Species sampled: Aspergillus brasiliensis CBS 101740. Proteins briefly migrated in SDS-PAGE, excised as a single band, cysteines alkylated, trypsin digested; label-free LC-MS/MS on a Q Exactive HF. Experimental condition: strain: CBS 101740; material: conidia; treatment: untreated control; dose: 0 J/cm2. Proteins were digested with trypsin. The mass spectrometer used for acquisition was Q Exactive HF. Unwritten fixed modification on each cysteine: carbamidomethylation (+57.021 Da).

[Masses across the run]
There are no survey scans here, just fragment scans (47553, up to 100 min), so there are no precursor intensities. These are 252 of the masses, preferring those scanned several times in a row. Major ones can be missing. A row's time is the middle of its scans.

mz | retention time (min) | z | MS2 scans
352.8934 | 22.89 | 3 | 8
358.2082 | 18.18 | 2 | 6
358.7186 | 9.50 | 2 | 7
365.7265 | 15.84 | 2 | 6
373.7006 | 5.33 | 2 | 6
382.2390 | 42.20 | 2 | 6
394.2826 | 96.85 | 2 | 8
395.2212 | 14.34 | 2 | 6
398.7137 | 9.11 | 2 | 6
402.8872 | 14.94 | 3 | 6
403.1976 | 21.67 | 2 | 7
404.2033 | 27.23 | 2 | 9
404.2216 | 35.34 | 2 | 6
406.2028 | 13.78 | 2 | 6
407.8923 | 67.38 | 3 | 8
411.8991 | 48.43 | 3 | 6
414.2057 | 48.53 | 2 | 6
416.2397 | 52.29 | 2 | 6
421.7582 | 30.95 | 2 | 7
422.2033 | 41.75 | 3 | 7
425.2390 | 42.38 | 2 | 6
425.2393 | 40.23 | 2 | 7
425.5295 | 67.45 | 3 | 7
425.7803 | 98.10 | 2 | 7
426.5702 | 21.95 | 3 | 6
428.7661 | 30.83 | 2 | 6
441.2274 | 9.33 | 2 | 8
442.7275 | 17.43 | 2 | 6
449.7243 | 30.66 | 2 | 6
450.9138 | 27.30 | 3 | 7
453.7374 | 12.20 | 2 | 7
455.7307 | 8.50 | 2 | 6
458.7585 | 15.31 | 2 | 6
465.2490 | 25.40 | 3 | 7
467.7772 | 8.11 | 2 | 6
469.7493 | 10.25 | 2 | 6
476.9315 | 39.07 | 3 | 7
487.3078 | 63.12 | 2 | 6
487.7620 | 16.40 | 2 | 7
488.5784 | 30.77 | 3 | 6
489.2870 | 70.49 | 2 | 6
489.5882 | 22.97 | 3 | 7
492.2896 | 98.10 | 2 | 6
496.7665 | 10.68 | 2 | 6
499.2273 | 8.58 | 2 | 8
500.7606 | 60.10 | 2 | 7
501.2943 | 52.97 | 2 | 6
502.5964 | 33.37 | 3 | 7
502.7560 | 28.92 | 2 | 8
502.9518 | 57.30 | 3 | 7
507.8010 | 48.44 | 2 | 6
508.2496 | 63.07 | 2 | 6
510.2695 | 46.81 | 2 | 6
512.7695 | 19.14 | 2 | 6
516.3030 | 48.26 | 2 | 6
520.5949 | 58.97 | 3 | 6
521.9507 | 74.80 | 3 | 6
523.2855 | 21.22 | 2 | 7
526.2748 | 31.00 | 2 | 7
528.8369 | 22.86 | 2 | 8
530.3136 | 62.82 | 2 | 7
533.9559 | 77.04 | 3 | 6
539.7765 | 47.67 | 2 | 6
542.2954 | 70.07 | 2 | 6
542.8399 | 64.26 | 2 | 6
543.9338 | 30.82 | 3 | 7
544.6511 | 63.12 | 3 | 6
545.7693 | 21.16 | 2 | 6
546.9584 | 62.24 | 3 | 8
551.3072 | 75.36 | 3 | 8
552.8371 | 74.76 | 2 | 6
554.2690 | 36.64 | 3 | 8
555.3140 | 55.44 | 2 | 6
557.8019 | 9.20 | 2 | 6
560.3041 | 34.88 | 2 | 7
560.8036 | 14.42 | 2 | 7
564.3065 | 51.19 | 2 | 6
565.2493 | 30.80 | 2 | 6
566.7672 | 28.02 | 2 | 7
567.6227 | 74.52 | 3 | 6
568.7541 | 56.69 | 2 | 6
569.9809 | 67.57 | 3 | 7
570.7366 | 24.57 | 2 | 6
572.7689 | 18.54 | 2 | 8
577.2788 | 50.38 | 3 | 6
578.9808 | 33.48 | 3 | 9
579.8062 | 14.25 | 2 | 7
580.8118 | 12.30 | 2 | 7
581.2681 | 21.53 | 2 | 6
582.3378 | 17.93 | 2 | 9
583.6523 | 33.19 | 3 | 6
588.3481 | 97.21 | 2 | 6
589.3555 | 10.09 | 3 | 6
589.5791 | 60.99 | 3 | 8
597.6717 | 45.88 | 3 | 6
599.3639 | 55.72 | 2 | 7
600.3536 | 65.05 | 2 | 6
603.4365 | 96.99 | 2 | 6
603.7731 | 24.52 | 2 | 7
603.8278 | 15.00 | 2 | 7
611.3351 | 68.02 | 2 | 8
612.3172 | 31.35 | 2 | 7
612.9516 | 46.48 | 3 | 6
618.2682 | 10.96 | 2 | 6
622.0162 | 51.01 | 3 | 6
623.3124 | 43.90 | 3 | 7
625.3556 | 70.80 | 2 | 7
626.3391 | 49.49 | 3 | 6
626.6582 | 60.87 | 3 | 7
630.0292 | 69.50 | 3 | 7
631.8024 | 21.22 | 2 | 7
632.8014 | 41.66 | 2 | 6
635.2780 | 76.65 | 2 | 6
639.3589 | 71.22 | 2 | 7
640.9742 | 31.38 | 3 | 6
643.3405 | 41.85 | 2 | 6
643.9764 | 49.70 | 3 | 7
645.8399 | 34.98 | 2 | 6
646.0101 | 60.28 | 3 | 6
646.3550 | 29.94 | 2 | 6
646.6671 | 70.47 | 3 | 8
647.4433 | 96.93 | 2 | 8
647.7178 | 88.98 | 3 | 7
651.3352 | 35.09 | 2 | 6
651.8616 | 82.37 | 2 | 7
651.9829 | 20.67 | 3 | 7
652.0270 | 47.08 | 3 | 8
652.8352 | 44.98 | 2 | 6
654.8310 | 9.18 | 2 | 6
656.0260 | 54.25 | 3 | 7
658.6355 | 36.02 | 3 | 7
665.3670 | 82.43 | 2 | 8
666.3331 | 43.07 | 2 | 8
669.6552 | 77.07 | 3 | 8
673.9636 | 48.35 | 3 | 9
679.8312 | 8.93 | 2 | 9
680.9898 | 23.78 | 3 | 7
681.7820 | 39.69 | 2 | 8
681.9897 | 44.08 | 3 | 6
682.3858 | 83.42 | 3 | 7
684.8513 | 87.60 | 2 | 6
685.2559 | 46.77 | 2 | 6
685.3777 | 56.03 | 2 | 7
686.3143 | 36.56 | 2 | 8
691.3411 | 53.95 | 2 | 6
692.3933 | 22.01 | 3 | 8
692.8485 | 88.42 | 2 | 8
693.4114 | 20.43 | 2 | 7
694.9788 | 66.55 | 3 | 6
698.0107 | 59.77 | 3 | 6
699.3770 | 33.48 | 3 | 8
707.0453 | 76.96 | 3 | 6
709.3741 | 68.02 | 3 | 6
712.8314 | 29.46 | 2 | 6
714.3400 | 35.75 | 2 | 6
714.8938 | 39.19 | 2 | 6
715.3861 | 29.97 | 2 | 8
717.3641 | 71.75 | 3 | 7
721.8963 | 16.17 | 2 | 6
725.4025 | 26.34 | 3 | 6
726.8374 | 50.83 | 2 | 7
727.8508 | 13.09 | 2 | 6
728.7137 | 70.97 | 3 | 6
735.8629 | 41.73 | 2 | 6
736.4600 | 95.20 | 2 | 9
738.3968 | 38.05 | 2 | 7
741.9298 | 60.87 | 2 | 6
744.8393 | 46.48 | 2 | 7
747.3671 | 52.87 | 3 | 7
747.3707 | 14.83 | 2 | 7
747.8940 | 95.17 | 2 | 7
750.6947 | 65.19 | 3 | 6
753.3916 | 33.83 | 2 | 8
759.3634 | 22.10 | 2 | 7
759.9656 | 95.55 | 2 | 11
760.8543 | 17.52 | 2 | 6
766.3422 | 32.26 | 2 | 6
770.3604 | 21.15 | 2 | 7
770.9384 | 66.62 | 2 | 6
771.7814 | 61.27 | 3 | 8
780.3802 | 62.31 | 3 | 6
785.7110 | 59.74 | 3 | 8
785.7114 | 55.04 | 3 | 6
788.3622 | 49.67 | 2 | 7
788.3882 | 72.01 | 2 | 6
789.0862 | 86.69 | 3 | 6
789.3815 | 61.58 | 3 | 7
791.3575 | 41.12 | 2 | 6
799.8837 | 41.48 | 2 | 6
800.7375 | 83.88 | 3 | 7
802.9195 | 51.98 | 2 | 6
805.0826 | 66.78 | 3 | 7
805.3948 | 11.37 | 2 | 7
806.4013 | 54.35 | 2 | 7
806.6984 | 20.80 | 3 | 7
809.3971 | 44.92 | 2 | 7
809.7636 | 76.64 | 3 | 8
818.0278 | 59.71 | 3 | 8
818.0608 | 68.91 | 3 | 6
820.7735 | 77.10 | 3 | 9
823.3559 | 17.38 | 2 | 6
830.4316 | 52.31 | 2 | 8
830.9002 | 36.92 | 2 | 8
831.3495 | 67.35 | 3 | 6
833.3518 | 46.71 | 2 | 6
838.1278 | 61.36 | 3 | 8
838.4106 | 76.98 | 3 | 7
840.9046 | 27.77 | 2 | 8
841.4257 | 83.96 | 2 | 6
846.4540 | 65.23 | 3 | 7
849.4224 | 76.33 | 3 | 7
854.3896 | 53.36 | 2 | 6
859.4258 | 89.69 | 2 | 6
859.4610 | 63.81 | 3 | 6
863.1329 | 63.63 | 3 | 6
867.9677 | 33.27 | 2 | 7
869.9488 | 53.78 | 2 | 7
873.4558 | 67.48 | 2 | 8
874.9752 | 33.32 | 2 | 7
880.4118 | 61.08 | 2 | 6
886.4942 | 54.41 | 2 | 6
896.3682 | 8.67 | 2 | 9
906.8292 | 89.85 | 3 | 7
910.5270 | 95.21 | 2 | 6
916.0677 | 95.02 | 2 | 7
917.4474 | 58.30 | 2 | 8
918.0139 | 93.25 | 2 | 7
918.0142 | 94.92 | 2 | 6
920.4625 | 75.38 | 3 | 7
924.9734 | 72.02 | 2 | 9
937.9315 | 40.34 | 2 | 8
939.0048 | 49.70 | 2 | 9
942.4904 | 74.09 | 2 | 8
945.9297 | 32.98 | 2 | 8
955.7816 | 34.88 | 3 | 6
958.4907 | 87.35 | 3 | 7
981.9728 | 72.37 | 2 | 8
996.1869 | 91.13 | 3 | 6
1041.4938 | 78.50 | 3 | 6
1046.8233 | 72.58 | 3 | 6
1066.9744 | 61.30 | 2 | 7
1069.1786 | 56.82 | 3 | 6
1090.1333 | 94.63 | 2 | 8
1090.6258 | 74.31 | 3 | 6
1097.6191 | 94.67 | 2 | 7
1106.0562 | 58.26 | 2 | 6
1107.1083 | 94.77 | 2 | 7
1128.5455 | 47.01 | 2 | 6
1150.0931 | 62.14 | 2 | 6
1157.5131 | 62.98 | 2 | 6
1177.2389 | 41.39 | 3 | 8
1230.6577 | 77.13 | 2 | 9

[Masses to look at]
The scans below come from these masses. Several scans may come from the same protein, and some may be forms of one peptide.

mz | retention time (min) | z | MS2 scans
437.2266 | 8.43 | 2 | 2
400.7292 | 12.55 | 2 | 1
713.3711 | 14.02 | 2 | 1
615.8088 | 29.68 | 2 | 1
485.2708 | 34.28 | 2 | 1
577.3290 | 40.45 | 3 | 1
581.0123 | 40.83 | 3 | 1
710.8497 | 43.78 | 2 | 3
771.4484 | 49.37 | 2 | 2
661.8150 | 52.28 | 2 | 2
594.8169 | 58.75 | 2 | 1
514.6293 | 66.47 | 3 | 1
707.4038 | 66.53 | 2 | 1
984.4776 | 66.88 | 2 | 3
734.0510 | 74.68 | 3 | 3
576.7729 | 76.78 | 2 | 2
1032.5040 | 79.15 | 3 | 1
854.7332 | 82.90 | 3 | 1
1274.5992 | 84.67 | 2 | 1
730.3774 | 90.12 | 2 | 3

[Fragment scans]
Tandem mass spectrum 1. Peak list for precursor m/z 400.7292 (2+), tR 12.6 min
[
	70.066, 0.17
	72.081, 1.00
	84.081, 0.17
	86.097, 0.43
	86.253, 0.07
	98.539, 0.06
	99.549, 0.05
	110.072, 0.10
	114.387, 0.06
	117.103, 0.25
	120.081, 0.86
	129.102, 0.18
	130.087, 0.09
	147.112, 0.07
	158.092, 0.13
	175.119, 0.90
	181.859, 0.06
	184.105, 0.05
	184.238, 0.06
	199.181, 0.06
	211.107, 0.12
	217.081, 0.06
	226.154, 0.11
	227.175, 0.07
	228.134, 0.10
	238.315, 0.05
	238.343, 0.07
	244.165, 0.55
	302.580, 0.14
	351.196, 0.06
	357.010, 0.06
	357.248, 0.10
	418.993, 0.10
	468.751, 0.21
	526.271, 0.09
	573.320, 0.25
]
Peaks accounted for: imm. P = 70.066; imm. V = 72.081; imm. K-NH3 = 84.081; imm. L/I = 86.097; y1-H2O = 129.102; y1-NH3 = 130.087; y1 = 147.112; b2-NH3 = 211.107; internal-SE = 217.081; y2-H2O = 226.154; b2 = 228.134; y2 = 244.165; y6++ = 351.196; y3 = 357.248; y5 = 573.320
Potential peptides:
- VQSELPK	moderate, 80%

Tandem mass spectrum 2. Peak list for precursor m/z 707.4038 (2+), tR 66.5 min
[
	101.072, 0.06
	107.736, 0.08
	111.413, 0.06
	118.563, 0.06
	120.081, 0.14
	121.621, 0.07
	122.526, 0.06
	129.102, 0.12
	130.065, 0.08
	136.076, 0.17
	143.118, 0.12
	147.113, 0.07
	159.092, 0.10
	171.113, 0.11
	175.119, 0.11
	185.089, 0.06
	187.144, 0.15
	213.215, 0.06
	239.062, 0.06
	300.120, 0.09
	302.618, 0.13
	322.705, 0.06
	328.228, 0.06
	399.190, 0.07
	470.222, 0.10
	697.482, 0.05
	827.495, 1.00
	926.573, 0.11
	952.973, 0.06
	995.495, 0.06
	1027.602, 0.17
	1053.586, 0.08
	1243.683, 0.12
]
Peaks accounted for: a2 = 143.118; b2 = 171.113; y1 = 175.119; b5-H2O = 470.222; y7 = 827.495; y8 = 926.573; y9 = 1027.602; y11 = 1243.683
Potential peptides:
- VASETVPEILSLR	high, 90%

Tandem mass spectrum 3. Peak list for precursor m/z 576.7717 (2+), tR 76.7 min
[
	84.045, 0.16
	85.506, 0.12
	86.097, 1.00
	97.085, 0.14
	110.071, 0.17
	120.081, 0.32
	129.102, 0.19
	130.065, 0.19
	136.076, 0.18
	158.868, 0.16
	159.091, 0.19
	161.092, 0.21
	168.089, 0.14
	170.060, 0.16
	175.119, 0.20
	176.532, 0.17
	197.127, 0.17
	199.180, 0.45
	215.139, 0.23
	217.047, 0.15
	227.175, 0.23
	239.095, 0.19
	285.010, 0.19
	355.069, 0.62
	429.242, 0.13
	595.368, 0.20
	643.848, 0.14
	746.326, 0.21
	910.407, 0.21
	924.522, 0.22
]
Peaks accounted for: nothing assigned
Potential peptides: unidentified

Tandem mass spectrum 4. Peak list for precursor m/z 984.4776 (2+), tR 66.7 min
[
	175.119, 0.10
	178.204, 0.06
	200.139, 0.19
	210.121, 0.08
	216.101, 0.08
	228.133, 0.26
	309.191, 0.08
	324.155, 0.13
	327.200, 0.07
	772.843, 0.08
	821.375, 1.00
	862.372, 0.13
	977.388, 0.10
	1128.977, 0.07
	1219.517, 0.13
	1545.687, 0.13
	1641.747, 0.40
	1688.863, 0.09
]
Peaks accounted for: y1 = 175.119; a2 = 200.139; b2-H2O = 210.121; b2 = 228.133; b3-H2O = 309.191; internal-PPE = 324.155; b3 = 327.200; y13++ = 772.843; y14++ = 821.375; y7 = 862.372; y8 = 977.388; y10 = 1219.517; y14 = 1641.747
Potential peptides:
- QVVPPEVLEDTWNNGDR	high, 90%

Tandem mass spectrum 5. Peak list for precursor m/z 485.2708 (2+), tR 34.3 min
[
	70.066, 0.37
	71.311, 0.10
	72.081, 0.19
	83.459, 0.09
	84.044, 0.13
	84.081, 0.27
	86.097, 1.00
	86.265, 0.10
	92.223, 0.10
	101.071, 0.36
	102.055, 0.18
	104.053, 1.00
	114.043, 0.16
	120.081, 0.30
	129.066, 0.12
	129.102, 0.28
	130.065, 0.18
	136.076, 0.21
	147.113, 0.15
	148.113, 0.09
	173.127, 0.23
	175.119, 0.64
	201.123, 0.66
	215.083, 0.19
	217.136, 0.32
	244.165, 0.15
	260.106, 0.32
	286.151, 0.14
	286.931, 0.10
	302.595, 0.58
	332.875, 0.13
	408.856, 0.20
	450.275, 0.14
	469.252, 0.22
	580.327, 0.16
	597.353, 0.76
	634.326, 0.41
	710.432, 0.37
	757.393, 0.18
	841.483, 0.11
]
Peaks accounted for: imm. K-NH3 = 84.081; imm. L/I = 86.097; a2 = 101.071; imm. M = 104.053; imm. F = 120.081; b2 = 129.066; y1-H2O = 129.102; y1 = 147.113; b3 = 260.106; y3 = 450.275; y4-NH3 = 580.327; y4 = 597.353; y5 = 710.432; y6 = 841.483
Potential peptides:
- GAMIFFRK	very high, 99%

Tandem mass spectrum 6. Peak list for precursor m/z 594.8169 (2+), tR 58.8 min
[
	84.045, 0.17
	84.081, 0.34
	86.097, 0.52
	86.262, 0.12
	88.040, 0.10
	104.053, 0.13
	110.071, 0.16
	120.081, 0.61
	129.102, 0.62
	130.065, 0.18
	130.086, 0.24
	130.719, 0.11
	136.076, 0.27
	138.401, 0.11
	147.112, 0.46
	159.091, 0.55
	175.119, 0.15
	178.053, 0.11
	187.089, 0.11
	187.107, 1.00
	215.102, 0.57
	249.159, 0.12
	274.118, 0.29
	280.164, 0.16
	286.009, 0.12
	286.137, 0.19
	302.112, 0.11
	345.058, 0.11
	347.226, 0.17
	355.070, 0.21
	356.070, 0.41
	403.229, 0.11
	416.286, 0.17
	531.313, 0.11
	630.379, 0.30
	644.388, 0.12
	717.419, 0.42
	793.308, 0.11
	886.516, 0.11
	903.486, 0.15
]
Peaks accounted for: imm. K-NH3 = 84.081; imm. L/I = 86.097; a1 = 88.040; y1-H2O = 129.102; y1-NH3 = 130.086; y1 = 147.112; imm. W = 159.091; a2 = 187.107; b2 = 215.102; internal-WS = 274.118; b3 = 286.137; y3 = 347.226; y6 = 630.379; y7 = 717.419; y8 = 903.486
Potential peptides:
- DVAWSPSVLSK	very high, 99%

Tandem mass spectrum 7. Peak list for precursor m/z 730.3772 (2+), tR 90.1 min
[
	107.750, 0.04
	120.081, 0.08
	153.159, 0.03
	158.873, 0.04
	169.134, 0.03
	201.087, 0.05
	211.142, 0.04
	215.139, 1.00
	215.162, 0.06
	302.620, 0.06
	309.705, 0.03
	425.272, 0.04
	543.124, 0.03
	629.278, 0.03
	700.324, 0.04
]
Peaks accounted for: imm. F = 120.081; internal-AE = 201.087; internal-PL = 211.142; y2 = 215.139; y4 = 425.272; b6 = 700.324
Potential peptides:
- EIAEWASTFPLPV	high, 90%

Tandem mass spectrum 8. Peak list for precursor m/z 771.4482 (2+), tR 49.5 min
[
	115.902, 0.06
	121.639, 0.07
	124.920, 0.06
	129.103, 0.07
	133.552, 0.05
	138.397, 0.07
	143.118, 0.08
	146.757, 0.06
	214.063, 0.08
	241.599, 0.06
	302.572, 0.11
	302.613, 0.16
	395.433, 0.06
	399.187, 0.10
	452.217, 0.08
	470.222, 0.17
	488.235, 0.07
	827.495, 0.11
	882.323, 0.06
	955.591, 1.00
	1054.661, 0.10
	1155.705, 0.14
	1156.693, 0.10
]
Against scan 2, this peptide measures about 128.09 Da heavier. Moved by the same mass: that scan's y7 to 955.591 (y8 here), y8 to 1054.661 (y9 here), y9 to 1155.705 (y10 here).
Peaks accounted for: y1-H2O = 129.103; a2 = 143.118; b5-H2O = 470.222; b5 = 488.235; y8 = 955.591; y9 = 1054.661; y10 = 1155.705
Potential peptides:
- VASETVPEILSLRK	low, 60%

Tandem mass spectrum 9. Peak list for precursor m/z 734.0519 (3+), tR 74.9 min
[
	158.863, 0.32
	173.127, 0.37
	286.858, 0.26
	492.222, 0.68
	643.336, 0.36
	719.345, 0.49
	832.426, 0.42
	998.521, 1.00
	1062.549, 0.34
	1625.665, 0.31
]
Peaks accounted for: a2 = 173.127; y4 = 492.222; y6 = 719.345; y7 = 832.426; b10 = 998.521
Potential peptides:
- SLDGARVEAVLEQINIACNK	low, 60%

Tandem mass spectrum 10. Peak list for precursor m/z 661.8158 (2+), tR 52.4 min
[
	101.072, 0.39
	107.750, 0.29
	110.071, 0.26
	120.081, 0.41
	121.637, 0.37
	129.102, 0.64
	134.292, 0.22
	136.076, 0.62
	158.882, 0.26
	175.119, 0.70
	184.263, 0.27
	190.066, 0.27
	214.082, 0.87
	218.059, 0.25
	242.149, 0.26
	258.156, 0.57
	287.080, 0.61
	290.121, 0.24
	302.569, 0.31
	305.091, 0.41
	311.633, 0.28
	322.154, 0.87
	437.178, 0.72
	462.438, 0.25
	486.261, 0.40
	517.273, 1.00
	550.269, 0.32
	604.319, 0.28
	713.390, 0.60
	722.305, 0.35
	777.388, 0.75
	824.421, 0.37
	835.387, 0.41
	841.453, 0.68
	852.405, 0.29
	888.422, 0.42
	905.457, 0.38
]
Peaks accounted for: imm. Q = 101.072; y1 = 175.119; a2 = 190.066; b2 = 218.059; y2-CH4SO = 258.156; b3-H2O = 287.080; b3 = 305.091; y2 = 322.154; y3 = 437.178; y4 = 550.269; y6-CH4SO = 713.390; y6 = 777.388; y7-CH4SO = 841.453; y7-NH3 = 888.422; y7 = 905.457
Potential peptides:
- GCSLQNLIDM[+15.9949]R	very high, 99%

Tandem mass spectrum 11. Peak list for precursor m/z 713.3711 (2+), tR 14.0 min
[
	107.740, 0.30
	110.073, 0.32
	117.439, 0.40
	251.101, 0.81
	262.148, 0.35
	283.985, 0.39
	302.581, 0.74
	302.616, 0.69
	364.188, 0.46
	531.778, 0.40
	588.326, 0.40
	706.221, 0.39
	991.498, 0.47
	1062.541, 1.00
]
Peaks accounted for: b2 = 251.101; b3 = 364.188; y10++ = 531.778; y11++ = 588.326; y9 = 991.498; y10 = 1062.541
Potential peptides:
- SYIASASQDKTVR	high, 90%

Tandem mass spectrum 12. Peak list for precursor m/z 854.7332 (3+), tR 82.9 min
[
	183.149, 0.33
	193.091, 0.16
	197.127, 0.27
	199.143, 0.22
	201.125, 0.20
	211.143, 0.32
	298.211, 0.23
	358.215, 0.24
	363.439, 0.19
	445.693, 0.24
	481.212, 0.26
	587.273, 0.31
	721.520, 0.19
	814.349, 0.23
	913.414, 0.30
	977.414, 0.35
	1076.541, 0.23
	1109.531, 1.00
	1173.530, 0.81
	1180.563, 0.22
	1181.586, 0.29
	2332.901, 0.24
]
Peaks accounted for: internal-PLF = 358.215; y9++ = 587.273; y6 = 814.349; y7-CH4SO = 913.414; y7 = 977.414; y9-CH4SO = 1109.531; y9 = 1173.530
Potential peptides:
- QAWNDGAFAPLFAPVYQNM[+15.9949]SYR	low, 60%

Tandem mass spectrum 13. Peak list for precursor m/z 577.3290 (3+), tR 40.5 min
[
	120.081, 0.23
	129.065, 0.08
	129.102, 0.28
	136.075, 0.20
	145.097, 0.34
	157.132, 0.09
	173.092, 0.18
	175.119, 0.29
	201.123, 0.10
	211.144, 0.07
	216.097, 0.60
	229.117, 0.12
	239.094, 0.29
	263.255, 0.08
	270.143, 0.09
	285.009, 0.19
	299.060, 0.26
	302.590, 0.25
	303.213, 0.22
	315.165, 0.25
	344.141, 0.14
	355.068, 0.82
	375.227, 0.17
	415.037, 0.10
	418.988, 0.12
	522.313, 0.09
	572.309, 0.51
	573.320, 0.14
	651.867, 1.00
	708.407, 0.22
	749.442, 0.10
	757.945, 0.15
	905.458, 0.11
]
Peaks accounted for: y1 = 175.119; b2 = 216.097; b3 = 315.165; internal-VED = 344.141; y6++ = 375.227; y4 = 522.313; y11++ = 651.867; y12++ = 708.407; y6 = 749.442; y13++ = 757.945
Potential peptides:
- TNVIPIVEDARHPLR	high, 90%

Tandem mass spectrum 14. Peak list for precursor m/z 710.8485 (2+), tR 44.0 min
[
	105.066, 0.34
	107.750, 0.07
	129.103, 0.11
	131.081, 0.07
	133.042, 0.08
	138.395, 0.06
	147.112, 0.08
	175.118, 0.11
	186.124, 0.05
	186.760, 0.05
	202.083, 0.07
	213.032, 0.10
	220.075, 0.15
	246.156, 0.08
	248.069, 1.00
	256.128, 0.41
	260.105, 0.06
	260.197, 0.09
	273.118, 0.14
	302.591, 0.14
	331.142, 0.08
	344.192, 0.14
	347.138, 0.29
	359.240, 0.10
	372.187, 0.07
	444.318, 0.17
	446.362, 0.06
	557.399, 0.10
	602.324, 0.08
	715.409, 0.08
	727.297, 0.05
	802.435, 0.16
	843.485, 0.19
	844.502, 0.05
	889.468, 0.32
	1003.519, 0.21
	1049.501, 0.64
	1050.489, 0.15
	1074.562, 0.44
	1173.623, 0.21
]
Peaks accounted for: a2 = 131.081; imm. C(cam) = 133.042; y1 = 175.118; internal-SGG = 202.083; y2 = 246.156; b4 = 273.118; a5 = 344.192; internal-VCS = 347.138; y3 = 359.240; b5 = 372.187; y5 = 602.324; y6 = 715.409; y7 = 802.435; y8 = 889.468; y9 = 1049.501
Potential peptides:
- ASGGVCSSLQDLAR	very high, 99%

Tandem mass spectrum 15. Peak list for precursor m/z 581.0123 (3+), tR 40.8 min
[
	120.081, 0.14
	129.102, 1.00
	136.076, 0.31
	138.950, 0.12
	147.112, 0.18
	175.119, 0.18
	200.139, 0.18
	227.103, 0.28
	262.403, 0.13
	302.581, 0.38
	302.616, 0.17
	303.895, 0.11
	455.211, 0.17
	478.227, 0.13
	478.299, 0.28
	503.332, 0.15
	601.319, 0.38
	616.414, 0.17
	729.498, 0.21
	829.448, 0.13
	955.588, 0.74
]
Peaks accounted for: y1-H2O = 129.102; y1 = 147.112; b2 = 200.139; y8++ = 478.299; y4 = 503.332; y5 = 616.414; y6 = 729.498; y8 = 955.588
Potential peptides:
- AKVASETVPEILSLRK	high, 90%

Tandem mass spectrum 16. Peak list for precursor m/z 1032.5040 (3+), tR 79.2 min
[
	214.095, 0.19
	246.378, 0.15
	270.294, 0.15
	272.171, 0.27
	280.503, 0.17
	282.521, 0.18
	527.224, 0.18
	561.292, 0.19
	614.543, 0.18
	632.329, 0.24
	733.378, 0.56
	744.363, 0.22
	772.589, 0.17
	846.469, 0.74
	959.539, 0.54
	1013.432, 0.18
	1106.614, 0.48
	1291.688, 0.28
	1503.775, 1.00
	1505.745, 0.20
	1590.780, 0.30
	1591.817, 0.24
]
Peaks accounted for: y2 = 272.171; y5 = 561.292; y6 = 632.329; y7 = 733.378; y8 = 846.469; y9 = 959.539; y10 = 1106.614; y12 = 1291.688; y14 = 1503.775; y15 = 1590.780
Potential peptides:
- IATVEASNASVCNWSPDGQFILTATTSPR picked at isotope +2	moderate, 80%
- IATVEASN[+0.9840]ASVCNWSPDGQFILTATTSPR picked at isotope +1	very low, 5%

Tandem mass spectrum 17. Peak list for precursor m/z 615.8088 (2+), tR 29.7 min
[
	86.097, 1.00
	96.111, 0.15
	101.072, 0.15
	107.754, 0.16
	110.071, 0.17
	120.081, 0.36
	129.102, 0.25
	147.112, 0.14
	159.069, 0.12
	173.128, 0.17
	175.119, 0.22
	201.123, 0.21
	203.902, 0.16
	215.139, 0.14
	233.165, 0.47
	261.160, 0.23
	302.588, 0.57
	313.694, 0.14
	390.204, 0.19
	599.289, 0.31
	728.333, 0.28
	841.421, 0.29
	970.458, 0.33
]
Peaks accounted for: imm. L/I = 86.097; imm. H = 110.071; imm. F = 120.081; y1 = 175.119; a2 = 233.165; b2 = 261.160; b3 = 390.204; y5 = 599.289; y6 = 728.333; y7 = 841.421; y8 = 970.458
Potential peptides:
- IFEIEGETHR	very high, 99%

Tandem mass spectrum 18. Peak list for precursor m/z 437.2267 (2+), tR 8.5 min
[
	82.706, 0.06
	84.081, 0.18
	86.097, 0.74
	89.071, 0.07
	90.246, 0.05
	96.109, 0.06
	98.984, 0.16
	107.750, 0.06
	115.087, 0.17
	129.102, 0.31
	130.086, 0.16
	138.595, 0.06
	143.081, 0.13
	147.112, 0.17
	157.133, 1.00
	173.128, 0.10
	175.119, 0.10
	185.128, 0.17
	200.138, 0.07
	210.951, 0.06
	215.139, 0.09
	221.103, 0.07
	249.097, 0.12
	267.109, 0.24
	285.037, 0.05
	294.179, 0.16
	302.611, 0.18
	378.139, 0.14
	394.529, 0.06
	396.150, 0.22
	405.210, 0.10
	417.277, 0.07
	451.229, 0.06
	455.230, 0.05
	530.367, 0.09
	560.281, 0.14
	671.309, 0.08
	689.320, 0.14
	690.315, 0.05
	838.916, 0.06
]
Peaks accounted for: imm. K-NH3 = 84.081; imm. L/I = 86.097; y1-H2O = 129.102; y1-NH3 = 130.086; y1 = 147.112; a2 = 157.133; b2 = 185.128; internal-EH-H2O = 249.097; internal-EH = 267.109; y2 = 294.179; internal-EHE-H2O = 378.139; internal-EHE = 396.150; y3-H2O = 405.210; b4 = 451.229; y4 = 560.281; y5-H2O = 671.309; y5 = 689.320
Potential peptides:
- AIEHEFK	very high, 99%

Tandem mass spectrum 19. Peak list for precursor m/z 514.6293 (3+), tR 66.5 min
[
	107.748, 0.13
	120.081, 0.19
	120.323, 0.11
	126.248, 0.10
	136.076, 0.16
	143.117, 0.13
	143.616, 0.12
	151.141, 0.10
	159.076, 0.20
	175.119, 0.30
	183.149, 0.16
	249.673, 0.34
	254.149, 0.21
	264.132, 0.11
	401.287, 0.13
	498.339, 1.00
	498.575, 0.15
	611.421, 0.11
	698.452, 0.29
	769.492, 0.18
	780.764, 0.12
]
Peaks accounted for: b2 = 159.076; y1 = 175.119; y4++ = 249.673; b3-H2O = 254.149; y3 = 401.287; y4 = 498.339
Potential peptides:
- SAIEVLAEVMPILR picked at isotope +1	moderate, 80%

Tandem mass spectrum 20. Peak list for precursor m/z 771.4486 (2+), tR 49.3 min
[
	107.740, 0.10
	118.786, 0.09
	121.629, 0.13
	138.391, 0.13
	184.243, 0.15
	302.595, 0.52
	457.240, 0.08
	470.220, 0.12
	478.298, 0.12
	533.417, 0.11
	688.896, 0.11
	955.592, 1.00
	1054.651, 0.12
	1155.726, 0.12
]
Peaks accounted for: b5-H2O = 470.220; y8++ = 478.298; y8 = 955.592; y9 = 1054.651; y10 = 1155.726
Potential peptides:
- VASETVPEILSLRK	low, 60%

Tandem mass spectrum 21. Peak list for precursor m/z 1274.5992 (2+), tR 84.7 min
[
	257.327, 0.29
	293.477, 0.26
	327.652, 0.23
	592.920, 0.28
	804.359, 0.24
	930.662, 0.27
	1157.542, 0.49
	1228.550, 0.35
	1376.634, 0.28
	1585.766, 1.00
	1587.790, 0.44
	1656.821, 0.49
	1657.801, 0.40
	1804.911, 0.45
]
Peaks accounted for: y9 = 1157.542; b15 = 1585.766; y14 = 1656.821
Potential peptides:
- QAWNDGAFAPLFAPVYQNMSYR picked at isotope +2	low, 50%
- QAWN[+0.9840]DGAFAPLFAPVYQNMSYR picked at isotope +1	very low, 10%

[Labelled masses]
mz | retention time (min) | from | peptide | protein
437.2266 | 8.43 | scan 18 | AIEHEFK | Serine hydroxymethyltransferase (A0A1L9UK25)
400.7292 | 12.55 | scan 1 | VQSELPK (uncertain) | Serine hydroxymethyltransferase (A0A1L9UK25), if the peptide is right
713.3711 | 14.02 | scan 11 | SYIASASQDKTVR | Protein transport protein SEC13 (A0A1L9UIG1)
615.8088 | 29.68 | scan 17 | IFEIEGETHR | Protein transport protein SEC13 (A0A1L9UIG1)
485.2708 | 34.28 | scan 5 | GAMIFFRK | Serine hydroxymethyltransferase (A0A1L9UK25)
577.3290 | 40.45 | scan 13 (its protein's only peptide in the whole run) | TNVIPIVEDARHPLR | rRNA 2'-O-methyltransferase fibrillarin (A0A1L9URY4) (rests on one peptide)
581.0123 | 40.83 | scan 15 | AKVASETVPEILSLRK | Serine hydroxymethyltransferase (A0A1L9UK25)
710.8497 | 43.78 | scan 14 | ASGGVCSSLQDLAR | Beta-lactamase-related domain-containing protein (A0A1L9U3N7)
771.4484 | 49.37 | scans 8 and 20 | VASETVPEILSLRK (uncertain) | Serine hydroxymethyltransferase (A0A1L9UK25), if the peptide is right
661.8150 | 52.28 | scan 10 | GCSLQNLIDM[+15.9949]R | Beta-lactamase-related domain-containing protein (A0A1L9U3N7)
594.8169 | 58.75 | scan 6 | DVAWSPSVLSK | Protein transport protein SEC13 (A0A1L9UIG1)
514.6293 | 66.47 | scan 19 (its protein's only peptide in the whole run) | SAIEVLAEVMPILR picked at isotope +1 (uncertain) | L-lactate dehydrogenase (cytochrome) (A0A1L9UZ80), if the peptide is right (rests on one peptide)
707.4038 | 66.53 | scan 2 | VASETVPEILSLR | Serine hydroxymethyltransferase (A0A1L9UK25)
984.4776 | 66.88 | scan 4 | QVVPPEVLEDTWNNGDR | Beta-lactamase-related domain-containing protein (A0A1L9U3N7)
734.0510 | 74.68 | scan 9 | SLDGARVEAVLEQINIACNK (uncertain) | Serine hydroxymethyltransferase (A0A1L9UK25), if the peptide is right
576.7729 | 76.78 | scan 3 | unassigned | -
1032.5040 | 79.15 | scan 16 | IATVEASNASVCNWSPDGQFILTATTSPR picked at isotope +2 (uncertain) | Eukaryotic translation initiation factor 2A (A0A1L9V321)
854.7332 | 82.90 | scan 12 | QAWNDGAFAPLFAPVYQNM[+15.9949]SYR (uncertain) | Beta-lactamase-related domain-containing protein (A0A1L9U3N7), if the peptide is right
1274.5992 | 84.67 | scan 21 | QAWNDGAFAPLFAPVYQNMSYR picked at isotope +2 (only a guess) | Beta-lactamase-related domain-containing protein (A0A1L9U3N7), if the peptide is right
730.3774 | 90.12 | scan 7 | EIAEWASTFPLPV | Serine hydroxymethyltransferase (A0A1L9UK25)

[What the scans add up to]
- Scans 2, 5, 7, 15 and 18: 5 peptides of Serine hydroxymethyltransferase (ASPBRDRAFT_43425, A0A1L9UK25). These scans cover residues 256-263, 329-335 and 443-471 of its 471 residues. Scans 1, 8, 9 and 20 may belong here too.
- Scans 4, 10 and 14: 3 peptides of Beta-lactamase-related domain-containing protein (ASPBRDRAFT_49174, A0A1L9U3N7). These scans cover residues 136-146, 249-262 and 277-293 of its 380 residues. Scans 12 and 21 may belong here too.
- Scans 6, 11 and 17: 3 peptides of Protein transport protein SEC13 (ASPBRDRAFT_196966, A0A1L9UIG1). These scans cover residues 41-50 and 225-248 of its 311 residues.